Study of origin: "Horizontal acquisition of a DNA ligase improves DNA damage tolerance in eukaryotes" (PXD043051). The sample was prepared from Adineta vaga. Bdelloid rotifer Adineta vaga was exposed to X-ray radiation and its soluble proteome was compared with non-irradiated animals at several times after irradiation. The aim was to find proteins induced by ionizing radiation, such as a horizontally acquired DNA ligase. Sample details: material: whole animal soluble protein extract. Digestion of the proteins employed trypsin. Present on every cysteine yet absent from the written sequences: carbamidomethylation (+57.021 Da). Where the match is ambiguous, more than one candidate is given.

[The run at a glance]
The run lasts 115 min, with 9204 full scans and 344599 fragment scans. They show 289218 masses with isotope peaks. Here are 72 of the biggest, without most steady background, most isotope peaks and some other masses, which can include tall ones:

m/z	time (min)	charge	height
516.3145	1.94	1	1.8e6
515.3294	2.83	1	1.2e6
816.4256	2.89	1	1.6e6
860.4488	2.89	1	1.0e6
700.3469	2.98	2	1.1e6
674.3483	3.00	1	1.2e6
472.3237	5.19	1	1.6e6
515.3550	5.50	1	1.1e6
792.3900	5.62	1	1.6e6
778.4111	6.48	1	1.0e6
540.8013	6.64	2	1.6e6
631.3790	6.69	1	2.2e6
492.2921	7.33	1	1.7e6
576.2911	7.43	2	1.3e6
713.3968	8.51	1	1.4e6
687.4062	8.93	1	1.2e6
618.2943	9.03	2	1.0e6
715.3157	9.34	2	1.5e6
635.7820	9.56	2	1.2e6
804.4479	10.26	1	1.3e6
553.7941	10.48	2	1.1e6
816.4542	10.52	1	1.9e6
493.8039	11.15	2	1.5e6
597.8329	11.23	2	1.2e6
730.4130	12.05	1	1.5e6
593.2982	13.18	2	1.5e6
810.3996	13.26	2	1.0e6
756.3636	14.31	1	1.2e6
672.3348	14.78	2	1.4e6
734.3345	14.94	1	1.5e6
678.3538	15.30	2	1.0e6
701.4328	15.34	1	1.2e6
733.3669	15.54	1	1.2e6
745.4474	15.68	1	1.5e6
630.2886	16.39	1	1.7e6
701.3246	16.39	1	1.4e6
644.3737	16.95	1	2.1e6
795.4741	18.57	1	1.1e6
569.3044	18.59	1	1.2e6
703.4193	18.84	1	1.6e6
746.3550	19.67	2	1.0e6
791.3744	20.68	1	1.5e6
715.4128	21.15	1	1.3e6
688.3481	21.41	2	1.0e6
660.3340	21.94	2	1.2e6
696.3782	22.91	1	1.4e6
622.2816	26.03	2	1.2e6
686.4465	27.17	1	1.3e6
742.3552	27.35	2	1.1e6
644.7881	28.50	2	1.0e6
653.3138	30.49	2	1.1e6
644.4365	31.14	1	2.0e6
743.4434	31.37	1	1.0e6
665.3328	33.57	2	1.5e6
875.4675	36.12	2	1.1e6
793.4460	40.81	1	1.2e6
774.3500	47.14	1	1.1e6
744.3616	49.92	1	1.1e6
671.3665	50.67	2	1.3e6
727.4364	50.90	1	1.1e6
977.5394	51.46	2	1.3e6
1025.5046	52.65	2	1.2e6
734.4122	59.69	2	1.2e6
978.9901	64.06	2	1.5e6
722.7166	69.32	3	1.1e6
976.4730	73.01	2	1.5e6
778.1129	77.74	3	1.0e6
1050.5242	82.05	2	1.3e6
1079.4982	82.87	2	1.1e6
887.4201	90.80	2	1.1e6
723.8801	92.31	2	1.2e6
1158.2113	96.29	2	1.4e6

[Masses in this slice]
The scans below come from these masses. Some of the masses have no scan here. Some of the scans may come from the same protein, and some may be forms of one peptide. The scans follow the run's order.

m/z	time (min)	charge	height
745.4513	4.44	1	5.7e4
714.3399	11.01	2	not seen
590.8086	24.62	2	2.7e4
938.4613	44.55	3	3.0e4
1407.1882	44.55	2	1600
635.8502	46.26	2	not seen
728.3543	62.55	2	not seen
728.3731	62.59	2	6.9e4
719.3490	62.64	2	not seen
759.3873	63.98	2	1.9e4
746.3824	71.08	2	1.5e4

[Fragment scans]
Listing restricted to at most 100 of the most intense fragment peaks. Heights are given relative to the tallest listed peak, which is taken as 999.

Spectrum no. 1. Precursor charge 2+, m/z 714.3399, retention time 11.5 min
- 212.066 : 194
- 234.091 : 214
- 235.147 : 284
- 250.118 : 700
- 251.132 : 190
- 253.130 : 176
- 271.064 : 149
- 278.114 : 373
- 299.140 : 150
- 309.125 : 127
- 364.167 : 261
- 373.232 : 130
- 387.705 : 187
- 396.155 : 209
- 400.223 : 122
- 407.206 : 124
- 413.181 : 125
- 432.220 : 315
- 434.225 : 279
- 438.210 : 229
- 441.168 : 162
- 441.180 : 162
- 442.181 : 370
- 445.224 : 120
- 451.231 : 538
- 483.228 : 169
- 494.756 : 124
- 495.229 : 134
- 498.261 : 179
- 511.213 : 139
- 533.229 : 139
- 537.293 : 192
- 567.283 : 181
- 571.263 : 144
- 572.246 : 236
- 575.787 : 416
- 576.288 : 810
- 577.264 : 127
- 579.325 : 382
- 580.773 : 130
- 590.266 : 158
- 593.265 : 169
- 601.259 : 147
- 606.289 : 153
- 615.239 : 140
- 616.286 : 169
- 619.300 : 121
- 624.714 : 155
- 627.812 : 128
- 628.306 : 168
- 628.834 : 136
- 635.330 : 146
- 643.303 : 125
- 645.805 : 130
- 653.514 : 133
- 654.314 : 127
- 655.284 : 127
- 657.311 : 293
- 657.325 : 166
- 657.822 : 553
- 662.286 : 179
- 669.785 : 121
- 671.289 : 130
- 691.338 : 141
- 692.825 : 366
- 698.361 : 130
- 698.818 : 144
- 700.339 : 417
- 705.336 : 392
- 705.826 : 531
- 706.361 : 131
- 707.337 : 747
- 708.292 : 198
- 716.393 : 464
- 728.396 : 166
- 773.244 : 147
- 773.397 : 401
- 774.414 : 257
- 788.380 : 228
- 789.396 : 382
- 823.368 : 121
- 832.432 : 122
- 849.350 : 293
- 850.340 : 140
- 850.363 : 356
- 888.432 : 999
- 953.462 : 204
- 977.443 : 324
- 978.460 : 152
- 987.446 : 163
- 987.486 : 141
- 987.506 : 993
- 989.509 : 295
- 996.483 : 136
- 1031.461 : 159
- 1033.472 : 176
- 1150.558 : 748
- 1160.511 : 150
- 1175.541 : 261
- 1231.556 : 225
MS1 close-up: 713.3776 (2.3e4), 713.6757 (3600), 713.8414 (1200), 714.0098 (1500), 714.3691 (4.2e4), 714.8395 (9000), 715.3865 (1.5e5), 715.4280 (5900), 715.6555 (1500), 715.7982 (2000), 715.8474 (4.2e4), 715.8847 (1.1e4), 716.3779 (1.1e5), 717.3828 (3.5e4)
Possible sequences:
* NYYVDGHKPTPH (prob. 0.99)
From: 2Fe-2S ferredoxin-type domain-containing protein (XAT740_LOCUS10216, A0A814CP24, Adineta ricciae)
Peaks accounted for: {"a2": 250.118, "y2": 253.130, "b2": 278.114, "a3": 413.181, "int DGHK": 438.210, "b3": 441.180, "y4": 451.231, "y10-NH3++": 567.283, "y10++": 575.787, "y5": 579.325, "b5": 655.284, "y11++": 657.311, "y6-H2O": 698.361, "precursor-H2O++": 705.336, "precursor-NH3++": 705.826, "y6": 716.393, "y7": 773.397, "b7": 849.350, "y8": 888.432, "b8": 977.443, "y9": 987.506, "y10": 1150.558, "b10": 1175.541}

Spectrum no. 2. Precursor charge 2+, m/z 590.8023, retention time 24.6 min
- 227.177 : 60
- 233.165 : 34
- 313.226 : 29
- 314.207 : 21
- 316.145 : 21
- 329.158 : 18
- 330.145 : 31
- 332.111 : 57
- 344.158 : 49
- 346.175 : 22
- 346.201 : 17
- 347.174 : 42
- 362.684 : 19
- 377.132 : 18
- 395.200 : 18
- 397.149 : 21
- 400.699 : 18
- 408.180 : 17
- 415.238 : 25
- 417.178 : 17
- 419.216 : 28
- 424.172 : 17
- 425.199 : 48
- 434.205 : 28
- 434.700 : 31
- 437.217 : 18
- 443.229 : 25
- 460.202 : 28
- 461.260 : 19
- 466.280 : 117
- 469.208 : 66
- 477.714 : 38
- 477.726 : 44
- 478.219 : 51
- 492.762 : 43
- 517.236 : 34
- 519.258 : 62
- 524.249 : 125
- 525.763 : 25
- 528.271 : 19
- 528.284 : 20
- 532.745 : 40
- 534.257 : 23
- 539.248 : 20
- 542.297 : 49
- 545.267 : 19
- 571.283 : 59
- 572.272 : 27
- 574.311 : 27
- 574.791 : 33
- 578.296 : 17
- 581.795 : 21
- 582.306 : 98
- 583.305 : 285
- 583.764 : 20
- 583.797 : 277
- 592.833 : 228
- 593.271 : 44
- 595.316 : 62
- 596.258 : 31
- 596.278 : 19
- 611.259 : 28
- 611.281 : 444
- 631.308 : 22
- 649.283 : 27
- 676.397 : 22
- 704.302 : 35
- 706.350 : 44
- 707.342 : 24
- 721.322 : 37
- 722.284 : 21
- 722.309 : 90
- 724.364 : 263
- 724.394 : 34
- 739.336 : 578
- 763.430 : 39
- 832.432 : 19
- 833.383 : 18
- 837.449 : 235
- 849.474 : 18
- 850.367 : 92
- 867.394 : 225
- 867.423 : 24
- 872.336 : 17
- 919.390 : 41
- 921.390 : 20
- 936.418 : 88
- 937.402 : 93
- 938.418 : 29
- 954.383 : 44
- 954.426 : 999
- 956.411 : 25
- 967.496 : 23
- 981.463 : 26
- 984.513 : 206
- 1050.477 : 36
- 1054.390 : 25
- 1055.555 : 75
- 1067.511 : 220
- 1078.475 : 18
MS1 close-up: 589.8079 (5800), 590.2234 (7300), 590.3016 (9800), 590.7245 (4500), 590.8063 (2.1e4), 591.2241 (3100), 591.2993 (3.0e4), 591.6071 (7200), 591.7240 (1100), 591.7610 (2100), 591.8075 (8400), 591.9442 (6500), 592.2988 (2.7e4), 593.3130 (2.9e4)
Possible sequences:
* ILSQQSSFDR (prob. 0.99)
From: Uncharacterized protein (EDS130_LOCUS32060, A0A815FT99, Adineta ricciae)
Peaks accounted for: {"b2": 227.177, "b3": 314.207, "int SQQ": 344.158, "y7-H2O++": 425.199, "y7++": 434.205, "y3": 437.217, "y8-NH3++": 469.208, "y8++": 477.714, "y4": 524.249, "y9++": 534.257, "precursor-H2O++": 581.795, "y5-H2O": 593.271, "y5": 611.281, "y6-H2O": 721.322, "y6-NH3": 722.309, "y6": 739.336, "y7-NH3": 850.367, "y7": 867.394, "y8-H2O": 936.418, "y8-NH3": 937.402, "y8": 954.426, "y9-NH3": 1050.477, "y9": 1067.511}

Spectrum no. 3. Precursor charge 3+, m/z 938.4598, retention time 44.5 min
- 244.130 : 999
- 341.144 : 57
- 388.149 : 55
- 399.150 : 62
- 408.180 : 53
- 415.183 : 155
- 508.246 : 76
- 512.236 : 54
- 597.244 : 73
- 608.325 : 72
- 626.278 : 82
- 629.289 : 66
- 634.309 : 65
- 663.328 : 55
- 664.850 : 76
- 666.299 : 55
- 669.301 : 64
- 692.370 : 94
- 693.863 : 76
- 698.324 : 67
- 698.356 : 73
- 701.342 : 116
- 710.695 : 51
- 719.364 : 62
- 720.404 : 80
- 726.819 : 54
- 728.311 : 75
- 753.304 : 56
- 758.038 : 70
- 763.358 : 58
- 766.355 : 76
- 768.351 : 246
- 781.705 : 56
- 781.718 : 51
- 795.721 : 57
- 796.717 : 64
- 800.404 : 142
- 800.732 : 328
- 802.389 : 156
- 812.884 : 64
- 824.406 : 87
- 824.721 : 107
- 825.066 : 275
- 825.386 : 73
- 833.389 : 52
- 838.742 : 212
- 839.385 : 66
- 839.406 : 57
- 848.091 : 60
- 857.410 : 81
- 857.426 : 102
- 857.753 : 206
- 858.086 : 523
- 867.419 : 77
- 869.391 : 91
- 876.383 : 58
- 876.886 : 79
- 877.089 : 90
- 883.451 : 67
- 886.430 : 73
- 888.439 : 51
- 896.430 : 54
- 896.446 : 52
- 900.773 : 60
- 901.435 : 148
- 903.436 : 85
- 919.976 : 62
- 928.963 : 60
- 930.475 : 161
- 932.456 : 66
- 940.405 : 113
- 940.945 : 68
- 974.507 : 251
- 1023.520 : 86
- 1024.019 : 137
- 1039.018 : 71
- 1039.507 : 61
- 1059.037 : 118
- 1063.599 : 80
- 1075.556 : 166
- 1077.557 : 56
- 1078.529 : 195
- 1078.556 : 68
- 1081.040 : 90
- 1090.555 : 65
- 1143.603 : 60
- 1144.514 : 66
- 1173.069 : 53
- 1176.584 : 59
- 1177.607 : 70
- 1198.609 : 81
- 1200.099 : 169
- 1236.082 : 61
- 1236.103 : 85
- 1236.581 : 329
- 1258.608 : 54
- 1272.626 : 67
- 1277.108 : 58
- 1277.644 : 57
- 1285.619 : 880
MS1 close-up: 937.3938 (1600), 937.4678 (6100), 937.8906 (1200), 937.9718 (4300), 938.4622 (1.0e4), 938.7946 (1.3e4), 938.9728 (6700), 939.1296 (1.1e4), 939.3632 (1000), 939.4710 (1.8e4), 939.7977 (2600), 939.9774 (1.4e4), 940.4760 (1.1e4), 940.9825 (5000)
Possible sequences:
* LADDPNAAAHVTHDGHEVLLEHGAVPQ (prob. 0.99)
From: Uncharacterized protein (EDS130_LOCUS32060, A0A815FT99, Adineta ricciae)
Peaks accounted for: {"y2": 244.130, "int ADDP": 399.150, "b4": 415.183, "b5": 512.236, "y6": 608.325, "b6": 626.278, "y12++": 664.850, "b8": 768.351, "y24+++": 838.742, "b9": 839.385, "b17++": 876.383, "b17++ isotope": 876.886, "y25+++": 877.089, "precursor-H2O+++": 932.456, "y19++": 1023.520, "y19++ isotope": 1024.019, "b20++": 1039.018, "y20++": 1059.037, "b12": 1176.584, "y23++": 1200.099, "b24++": 1236.082, "b25-NH3++": 1277.108, "b25++": 1285.619}

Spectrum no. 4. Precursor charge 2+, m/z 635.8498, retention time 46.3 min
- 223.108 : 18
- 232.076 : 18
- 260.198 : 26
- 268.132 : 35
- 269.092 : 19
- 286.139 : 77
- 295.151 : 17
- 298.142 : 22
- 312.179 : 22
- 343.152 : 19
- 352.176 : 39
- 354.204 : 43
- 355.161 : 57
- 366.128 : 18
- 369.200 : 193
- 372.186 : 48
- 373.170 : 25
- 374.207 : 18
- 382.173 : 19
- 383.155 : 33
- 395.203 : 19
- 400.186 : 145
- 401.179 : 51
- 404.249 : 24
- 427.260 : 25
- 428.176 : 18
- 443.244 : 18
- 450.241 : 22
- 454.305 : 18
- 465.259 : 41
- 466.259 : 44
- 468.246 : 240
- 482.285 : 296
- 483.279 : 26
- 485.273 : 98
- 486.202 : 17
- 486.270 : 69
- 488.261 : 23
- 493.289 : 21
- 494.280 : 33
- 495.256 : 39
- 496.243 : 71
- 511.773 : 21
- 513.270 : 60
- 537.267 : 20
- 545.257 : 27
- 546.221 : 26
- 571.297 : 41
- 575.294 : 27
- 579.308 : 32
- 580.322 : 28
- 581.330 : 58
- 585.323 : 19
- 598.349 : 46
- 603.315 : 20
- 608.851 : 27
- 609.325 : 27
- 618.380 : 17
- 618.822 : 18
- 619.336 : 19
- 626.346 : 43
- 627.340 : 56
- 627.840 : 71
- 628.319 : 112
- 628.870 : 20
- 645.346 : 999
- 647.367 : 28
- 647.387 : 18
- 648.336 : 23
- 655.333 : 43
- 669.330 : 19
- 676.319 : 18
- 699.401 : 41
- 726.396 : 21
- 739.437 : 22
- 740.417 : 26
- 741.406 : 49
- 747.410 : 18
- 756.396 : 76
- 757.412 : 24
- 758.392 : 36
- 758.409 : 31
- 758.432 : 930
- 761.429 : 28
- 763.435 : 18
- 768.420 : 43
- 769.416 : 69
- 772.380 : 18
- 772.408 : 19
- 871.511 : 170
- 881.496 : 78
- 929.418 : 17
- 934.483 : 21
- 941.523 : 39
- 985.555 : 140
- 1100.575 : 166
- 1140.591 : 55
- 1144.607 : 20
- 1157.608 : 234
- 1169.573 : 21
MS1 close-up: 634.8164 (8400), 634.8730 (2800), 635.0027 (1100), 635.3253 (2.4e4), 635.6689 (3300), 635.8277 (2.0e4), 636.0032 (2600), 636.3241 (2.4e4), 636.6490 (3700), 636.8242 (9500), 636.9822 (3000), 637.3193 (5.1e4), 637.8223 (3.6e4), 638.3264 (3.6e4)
Possible sequences:
* IGDNLLYLGHR (prob. 0.99)
From: 2Fe-2S ferredoxin-type domain-containing protein (XAT740_LOCUS10216, A0A814CP24, Adineta ricciae)
Peaks accounted for: {"b3-H2O": 268.132, "b3": 286.139, "y2-NH3": 295.151, "y2": 312.179, "y3-NH3": 352.176, "y3": 369.200, "a4": 372.186, "b4-H2O": 382.173, "b4-NH3": 383.155, "b4": 400.186, "y4-NH3": 465.259, "y4": 482.285, "a5": 485.273, "y8++": 493.289, "b5-H2O": 495.256, "b5-NH3": 496.243, "b5": 513.270, "y10++": 579.308, "b6-NH3": 609.325, "b6": 626.346, "precursor-NH3++": 627.340, "precursor-NH3++ isotope": 627.840, "y5-NH3": 628.319, "y5": 645.346, "y6-NH3": 741.406, "y6": 758.432, "b7-NH3": 772.380, "y7": 871.511, "b9-H2O": 941.523, "y8": 985.555, "y9": 1100.575, "y10-NH3": 1140.591, "y10": 1157.608}

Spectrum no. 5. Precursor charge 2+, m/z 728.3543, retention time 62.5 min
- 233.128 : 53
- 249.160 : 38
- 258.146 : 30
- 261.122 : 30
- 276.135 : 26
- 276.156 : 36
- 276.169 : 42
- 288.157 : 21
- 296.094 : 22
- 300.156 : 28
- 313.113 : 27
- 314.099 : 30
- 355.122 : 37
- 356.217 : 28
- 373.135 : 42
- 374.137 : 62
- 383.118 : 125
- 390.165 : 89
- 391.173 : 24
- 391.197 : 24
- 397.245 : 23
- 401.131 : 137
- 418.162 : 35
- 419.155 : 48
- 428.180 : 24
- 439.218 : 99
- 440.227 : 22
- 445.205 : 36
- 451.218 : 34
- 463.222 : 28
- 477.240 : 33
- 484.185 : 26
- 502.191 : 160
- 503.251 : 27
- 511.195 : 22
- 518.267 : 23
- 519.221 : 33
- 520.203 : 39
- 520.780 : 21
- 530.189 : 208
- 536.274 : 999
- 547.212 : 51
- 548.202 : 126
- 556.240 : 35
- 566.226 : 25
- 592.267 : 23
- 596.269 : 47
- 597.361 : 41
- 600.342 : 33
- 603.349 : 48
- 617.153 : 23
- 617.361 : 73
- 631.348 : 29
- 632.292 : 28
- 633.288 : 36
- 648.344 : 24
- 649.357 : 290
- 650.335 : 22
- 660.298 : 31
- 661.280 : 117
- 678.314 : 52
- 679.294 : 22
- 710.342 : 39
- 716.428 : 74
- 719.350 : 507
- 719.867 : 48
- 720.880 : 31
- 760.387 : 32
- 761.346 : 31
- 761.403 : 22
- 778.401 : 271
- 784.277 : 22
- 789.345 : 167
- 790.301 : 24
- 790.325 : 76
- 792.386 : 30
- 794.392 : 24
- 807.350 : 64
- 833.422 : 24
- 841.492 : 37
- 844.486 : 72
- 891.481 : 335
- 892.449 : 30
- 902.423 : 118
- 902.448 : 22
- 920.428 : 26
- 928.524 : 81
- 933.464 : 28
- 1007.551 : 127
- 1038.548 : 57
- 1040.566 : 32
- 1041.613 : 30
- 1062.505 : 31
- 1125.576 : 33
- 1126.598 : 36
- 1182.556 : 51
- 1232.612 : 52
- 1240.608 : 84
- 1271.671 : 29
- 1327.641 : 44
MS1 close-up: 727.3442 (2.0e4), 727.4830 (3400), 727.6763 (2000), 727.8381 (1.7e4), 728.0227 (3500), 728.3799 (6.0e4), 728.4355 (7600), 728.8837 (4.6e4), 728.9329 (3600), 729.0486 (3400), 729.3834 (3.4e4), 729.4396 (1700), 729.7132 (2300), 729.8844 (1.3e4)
Possible sequences:
* QSDSFLEIPYEK (prob. 0.99)
From: Uncharacterized protein (EDS130_LOCUS32060, A0A815FT99, Adineta ricciae)
Peaks accounted for: {"int PY-CO": 233.128, "y2-H2O": 258.146, "int PY": 261.122, "y2": 276.156, "b3-H2O": 313.113, "b3-NH3": 314.099, "int LEI": 356.217, "a4": 390.165, "b4-NH3": 401.131, "b4": 418.162, "y3": 439.218, "int DSFL": 463.222, "int EIPY": 503.251, "y4-H2O": 518.267, "y4": 536.274, "b5-H2O": 547.212, "b5-NH3": 548.202, "y5-H2O": 631.348, "y5": 649.357, "b6-H2O": 660.298, "b6-NH3": 661.280, "b6": 678.314, "precursor-H2O++": 719.350, "y6-H2O": 760.387, "y6": 778.401, "b7-H2O": 789.345, "b7-NH3": 790.325, "b7": 807.350, "y7": 891.481, "b8-H2O": 902.423, "b8": 920.428, "y8": 1038.548, "y9": 1125.576, "y10": 1240.608, "y11": 1327.641}

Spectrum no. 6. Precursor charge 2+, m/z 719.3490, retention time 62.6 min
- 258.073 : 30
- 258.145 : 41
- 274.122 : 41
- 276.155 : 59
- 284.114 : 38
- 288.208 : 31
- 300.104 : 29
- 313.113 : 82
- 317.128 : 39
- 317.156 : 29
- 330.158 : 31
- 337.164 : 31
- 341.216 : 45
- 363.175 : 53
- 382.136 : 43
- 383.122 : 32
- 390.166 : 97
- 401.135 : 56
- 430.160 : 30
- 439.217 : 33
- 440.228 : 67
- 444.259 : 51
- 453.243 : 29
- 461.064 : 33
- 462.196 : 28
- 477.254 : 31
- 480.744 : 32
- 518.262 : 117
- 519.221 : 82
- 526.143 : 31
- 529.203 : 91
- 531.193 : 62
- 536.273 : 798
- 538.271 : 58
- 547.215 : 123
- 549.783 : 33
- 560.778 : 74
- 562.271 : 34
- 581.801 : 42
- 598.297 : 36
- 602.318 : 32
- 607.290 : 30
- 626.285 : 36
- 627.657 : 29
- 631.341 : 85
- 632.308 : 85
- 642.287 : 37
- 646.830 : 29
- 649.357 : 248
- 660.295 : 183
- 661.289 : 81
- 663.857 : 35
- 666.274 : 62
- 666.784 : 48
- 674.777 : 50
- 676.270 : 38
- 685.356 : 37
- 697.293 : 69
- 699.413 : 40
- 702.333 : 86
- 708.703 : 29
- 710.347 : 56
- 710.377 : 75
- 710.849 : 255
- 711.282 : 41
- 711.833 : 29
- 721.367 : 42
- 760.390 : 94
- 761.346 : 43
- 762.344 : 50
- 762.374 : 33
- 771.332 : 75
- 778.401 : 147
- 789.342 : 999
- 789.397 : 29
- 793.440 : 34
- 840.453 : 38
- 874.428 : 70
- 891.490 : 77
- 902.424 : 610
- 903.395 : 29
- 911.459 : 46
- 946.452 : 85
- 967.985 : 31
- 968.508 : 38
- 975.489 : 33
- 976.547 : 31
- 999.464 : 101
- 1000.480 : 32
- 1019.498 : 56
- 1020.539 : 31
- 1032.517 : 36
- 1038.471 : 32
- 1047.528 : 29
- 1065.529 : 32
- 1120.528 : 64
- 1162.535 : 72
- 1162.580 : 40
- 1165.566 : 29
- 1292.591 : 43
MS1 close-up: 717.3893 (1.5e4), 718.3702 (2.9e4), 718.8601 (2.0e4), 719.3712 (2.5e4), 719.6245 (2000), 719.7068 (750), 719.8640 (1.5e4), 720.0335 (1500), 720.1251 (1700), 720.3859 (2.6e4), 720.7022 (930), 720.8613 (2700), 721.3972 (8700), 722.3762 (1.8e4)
Possible sequences:
* QSDS[Dehydrated]FLEIPYEK (prob. 0.35)
* QS[Dehydrated]DSFLEIPYEK (prob. 0.30)
* QSD[Dehydrated]SFLEIPYEK (prob. 0.20)
From: Uncharacterized protein (EDS130_LOCUS32060, A0A815FT99, Adineta ricciae)
Peaks accounted for (first sequence): {"y2-H2O": 258.145, "y2": 276.155, "b3-H2O": 313.113, "b4-H2O": 382.136, "b4-NH3": 383.122, "int PYE": 390.166, "y3": 439.217, "y4-H2O": 518.262, "a5": 519.221, "b5-H2O": 529.203, "y4": 536.273, "b5": 547.215, "y5-H2O": 631.341, "a6": 632.308, "b6-H2O": 642.287, "y5": 649.357, "b6": 660.295, "precursor-H2O++": 710.347, "y6-H2O": 760.390, "a7": 761.346, "b7-H2O": 771.332, "y6": 778.401, "b7": 789.342, "a8": 874.428, "y7": 891.490, "b8": 902.424, "b9": 999.464, "y8-H2O": 1020.539, "b10": 1162.535, "y11-NH3": 1292.591}

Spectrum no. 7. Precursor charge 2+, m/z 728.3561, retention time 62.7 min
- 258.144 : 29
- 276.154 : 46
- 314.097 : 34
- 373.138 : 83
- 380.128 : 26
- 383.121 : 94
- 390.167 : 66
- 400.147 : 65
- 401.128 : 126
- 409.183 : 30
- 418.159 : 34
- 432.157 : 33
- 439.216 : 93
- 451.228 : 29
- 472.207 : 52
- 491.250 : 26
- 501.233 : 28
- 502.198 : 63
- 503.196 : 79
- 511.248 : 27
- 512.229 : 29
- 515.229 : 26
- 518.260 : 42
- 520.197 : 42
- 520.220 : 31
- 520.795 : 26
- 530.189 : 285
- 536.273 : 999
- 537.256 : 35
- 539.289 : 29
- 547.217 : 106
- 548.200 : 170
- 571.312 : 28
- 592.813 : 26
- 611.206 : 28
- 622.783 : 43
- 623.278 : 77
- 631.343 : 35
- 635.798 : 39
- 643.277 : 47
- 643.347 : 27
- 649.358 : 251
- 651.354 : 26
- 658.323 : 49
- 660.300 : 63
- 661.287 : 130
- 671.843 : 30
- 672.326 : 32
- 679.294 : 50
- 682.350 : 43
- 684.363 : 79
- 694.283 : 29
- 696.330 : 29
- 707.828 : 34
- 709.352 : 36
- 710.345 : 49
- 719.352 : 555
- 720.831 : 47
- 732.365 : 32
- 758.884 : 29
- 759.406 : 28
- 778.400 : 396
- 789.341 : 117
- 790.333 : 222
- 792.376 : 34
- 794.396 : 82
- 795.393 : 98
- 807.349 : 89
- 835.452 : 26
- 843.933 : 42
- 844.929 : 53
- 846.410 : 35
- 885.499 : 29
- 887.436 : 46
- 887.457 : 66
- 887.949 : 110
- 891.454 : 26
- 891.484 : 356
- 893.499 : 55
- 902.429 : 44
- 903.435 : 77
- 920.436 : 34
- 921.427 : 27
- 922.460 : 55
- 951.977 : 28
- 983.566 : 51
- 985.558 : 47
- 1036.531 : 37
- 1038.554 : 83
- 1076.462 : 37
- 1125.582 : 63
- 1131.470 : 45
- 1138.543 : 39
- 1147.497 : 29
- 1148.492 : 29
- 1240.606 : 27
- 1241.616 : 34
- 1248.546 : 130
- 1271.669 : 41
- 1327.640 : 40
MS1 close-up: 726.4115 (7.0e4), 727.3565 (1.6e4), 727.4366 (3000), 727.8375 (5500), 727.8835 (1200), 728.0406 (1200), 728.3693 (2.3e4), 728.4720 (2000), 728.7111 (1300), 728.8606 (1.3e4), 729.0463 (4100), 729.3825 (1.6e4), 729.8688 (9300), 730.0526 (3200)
The same precursor as scan 5 and at about the same time. Shared peaks include scan 5's y4, y5, y6, y7, y8, y9, y10 and y11.
Possible sequences:
* QSDSFLEIPYEK (prob. 0.99)
From: Uncharacterized protein (EDS130_LOCUS32060, A0A815FT99, Adineta ricciae)
Peaks accounted for: {"y2-H2O": 258.144, "y2": 276.154, "b3-NH3": 314.097, "int PYE": 390.167, "b4-H2O": 400.147, "b4-NH3": 401.128, "b4": 418.159, "y3": 439.216, "y4-H2O": 518.260, "y4": 536.273, "b5-H2O": 547.217, "b5-NH3": 548.200, "y5-H2O": 631.343, "y5": 649.358, "b6-H2O": 660.300, "b6-NH3": 661.287, "precursor-H2O++": 719.352, "y6": 778.400, "b7-H2O": 789.341, "b7-NH3": 790.333, "b7": 807.349, "y7": 891.484, "b8-H2O": 902.429, "b8": 920.436, "y8": 1038.554, "y9": 1125.582, "y10": 1240.606, "y10 isotope": 1241.616, "y11": 1327.640}

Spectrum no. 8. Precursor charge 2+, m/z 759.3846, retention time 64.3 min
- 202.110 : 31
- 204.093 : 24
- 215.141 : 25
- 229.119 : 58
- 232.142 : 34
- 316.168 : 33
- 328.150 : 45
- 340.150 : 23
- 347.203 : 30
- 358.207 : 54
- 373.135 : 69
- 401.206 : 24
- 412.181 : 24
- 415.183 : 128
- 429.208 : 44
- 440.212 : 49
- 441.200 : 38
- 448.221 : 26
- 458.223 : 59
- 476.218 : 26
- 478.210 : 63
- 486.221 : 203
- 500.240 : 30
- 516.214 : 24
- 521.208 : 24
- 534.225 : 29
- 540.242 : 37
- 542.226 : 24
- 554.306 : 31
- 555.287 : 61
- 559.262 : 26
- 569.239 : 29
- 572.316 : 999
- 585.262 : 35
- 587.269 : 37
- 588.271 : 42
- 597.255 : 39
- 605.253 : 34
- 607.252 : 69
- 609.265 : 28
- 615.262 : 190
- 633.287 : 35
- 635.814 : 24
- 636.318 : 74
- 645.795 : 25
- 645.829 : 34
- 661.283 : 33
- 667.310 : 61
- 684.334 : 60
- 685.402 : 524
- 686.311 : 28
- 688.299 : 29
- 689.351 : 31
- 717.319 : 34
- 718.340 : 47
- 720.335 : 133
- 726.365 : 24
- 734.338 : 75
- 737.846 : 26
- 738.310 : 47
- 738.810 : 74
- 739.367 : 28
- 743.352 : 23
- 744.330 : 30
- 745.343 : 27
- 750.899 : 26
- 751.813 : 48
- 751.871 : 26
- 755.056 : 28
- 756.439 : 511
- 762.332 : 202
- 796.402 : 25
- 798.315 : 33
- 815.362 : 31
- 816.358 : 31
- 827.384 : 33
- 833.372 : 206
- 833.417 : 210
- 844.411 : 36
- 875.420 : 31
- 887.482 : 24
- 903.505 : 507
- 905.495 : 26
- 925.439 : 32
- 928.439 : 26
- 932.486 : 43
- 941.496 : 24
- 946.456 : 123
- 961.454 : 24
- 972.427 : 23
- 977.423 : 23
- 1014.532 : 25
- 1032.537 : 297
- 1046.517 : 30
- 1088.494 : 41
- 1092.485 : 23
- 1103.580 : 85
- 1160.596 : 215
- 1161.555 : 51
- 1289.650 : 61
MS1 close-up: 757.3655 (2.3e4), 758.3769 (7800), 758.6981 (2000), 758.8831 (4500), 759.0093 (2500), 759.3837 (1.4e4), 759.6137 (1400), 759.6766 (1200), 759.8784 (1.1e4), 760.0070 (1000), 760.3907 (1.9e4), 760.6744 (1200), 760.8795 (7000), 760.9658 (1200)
Possible sequences:
* DLEGAEFALPQATR (prob. 0.99)
From: 2Fe-2S ferredoxin-type domain-containing protein (XAT740_LOCUS10216, A0A814CP24, Adineta ricciae)
Peaks accounted for: {"b2": 229.119, "b3-H2O": 340.150, "y3": 347.203, "b4": 415.183, "a5": 458.223, "b5": 486.221, "y5-H2O": 554.306, "y5-NH3": 555.287, "y5": 572.316, "a6": 587.269, "b6-H2O": 597.255, "b6": 615.262, "y12-H2O++": 636.318, "y6": 685.402, "a7": 734.338, "b7-H2O": 744.330, "y7": 756.439, "b7": 762.332, "b8-H2O": 815.362, "b8-H2O isotope": 816.358, "b8": 833.372, "y8": 903.505, "b9-H2O": 928.439, "b9": 946.456, "y9-H2O": 1014.532, "y9": 1032.537, "y10": 1103.580, "y11": 1160.596, "y12": 1289.650}

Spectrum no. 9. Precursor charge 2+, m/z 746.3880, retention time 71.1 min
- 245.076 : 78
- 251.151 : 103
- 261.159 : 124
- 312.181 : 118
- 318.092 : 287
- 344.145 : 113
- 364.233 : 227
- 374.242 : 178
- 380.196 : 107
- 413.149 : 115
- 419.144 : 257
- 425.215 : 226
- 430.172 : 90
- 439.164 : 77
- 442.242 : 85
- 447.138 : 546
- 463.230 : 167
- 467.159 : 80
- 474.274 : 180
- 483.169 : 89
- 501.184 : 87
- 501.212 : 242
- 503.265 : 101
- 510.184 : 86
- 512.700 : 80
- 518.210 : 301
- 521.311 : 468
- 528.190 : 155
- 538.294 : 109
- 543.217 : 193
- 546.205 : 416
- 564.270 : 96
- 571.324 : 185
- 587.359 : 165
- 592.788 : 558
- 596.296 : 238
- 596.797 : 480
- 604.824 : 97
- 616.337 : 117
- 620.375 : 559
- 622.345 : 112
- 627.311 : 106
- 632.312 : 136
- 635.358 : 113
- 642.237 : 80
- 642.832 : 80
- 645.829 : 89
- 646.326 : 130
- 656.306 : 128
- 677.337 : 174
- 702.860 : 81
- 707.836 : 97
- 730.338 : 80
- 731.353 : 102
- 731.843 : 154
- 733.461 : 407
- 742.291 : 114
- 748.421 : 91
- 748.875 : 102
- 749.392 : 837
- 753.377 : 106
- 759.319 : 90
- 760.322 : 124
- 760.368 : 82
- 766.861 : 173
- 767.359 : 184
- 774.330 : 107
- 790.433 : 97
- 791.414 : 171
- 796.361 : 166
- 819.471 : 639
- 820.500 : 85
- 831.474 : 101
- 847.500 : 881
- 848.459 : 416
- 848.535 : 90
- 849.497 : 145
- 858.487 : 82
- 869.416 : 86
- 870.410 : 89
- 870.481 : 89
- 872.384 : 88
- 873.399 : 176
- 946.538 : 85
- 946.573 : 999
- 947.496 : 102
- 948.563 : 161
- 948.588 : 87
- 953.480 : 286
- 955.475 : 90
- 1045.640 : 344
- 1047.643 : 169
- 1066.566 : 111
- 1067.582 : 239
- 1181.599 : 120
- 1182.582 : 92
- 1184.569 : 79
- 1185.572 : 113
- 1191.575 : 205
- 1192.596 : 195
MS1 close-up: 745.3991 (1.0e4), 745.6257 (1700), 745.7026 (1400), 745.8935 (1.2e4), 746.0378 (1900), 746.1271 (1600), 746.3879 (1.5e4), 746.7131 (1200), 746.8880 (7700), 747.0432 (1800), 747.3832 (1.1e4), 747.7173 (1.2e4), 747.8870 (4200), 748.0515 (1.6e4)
Possible sequences:
* SDDEVVNIVFINK (prob. 0.98)
From: 2Fe-2S ferredoxin-type domain-containing protein (XAT740_LOCUS10216, A0A814CP24, Adineta ricciae)
Peaks accounted for: {"y2": 261.159, "b3": 318.092, "int DEV": 344.145, "y3": 374.242, "a4": 419.144, "b4": 447.138, "int NIVF": 474.274, "a5": 518.210, "y4": 521.311, "b5-H2O": 528.190, "b5": 546.205, "y5": 620.375, "y12++": 702.860, "y6": 733.461, "b7-NH3": 742.291, "b7": 759.319, "y7": 847.500, "b8": 872.384, "y8": 946.573, "y9": 1045.640}

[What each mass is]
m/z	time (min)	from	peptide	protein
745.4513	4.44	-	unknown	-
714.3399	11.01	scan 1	NYYVDGHKPTPH	2Fe-2S ferredoxin-type domain-containing protein (A0A814CP24)
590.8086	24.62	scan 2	ILSQQSSFDR	Uncharacterized protein (A0A815FT99)
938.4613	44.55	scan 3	LADDPNAAAHVTHDGHEVLLEHGAVPQ	Uncharacterized protein (A0A815FT99)
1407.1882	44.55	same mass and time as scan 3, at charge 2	LADDPNAAAHVTHDGHEVLLEHGAVPQ	Uncharacterized protein (A0A815FT99)
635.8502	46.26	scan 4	IGDNLLYLGHR	2Fe-2S ferredoxin-type domain-containing protein (A0A814CP24)
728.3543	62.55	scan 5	QSDSFLEIPYEK	Uncharacterized protein (A0A815FT99)
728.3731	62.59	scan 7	QSDSFLEIPYEK	Uncharacterized protein (A0A815FT99)
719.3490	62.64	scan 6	QSDS[Dehydrated]FLEIPYEK (site uncertain)	Uncharacterized protein (A0A815FT99)
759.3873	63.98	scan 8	DLEGAEFALPQATR	2Fe-2S ferredoxin-type domain-containing protein (A0A814CP24)
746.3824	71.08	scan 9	SDDEVVNIVFINK	2Fe-2S ferredoxin-type domain-containing protein (A0A814CP24)

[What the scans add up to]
- Scans 1, 4, 8 and 9: 4 peptides of 2Fe-2S ferredoxin-type domain-containing protein (XAT740_LOCUS10216, A0A814CP24, Adineta ricciae). These scans cover residues 60-72, 83-93 and 155-180 of its 180 residues.
- Scans 2, 3, 5, 6 and 7: 3 peptides of Uncharacterized protein (EDS130_LOCUS32060, A0A815FT99, Adineta ricciae). These scans cover residues 51-60, 130-141 and 150-176 of its 176 residues.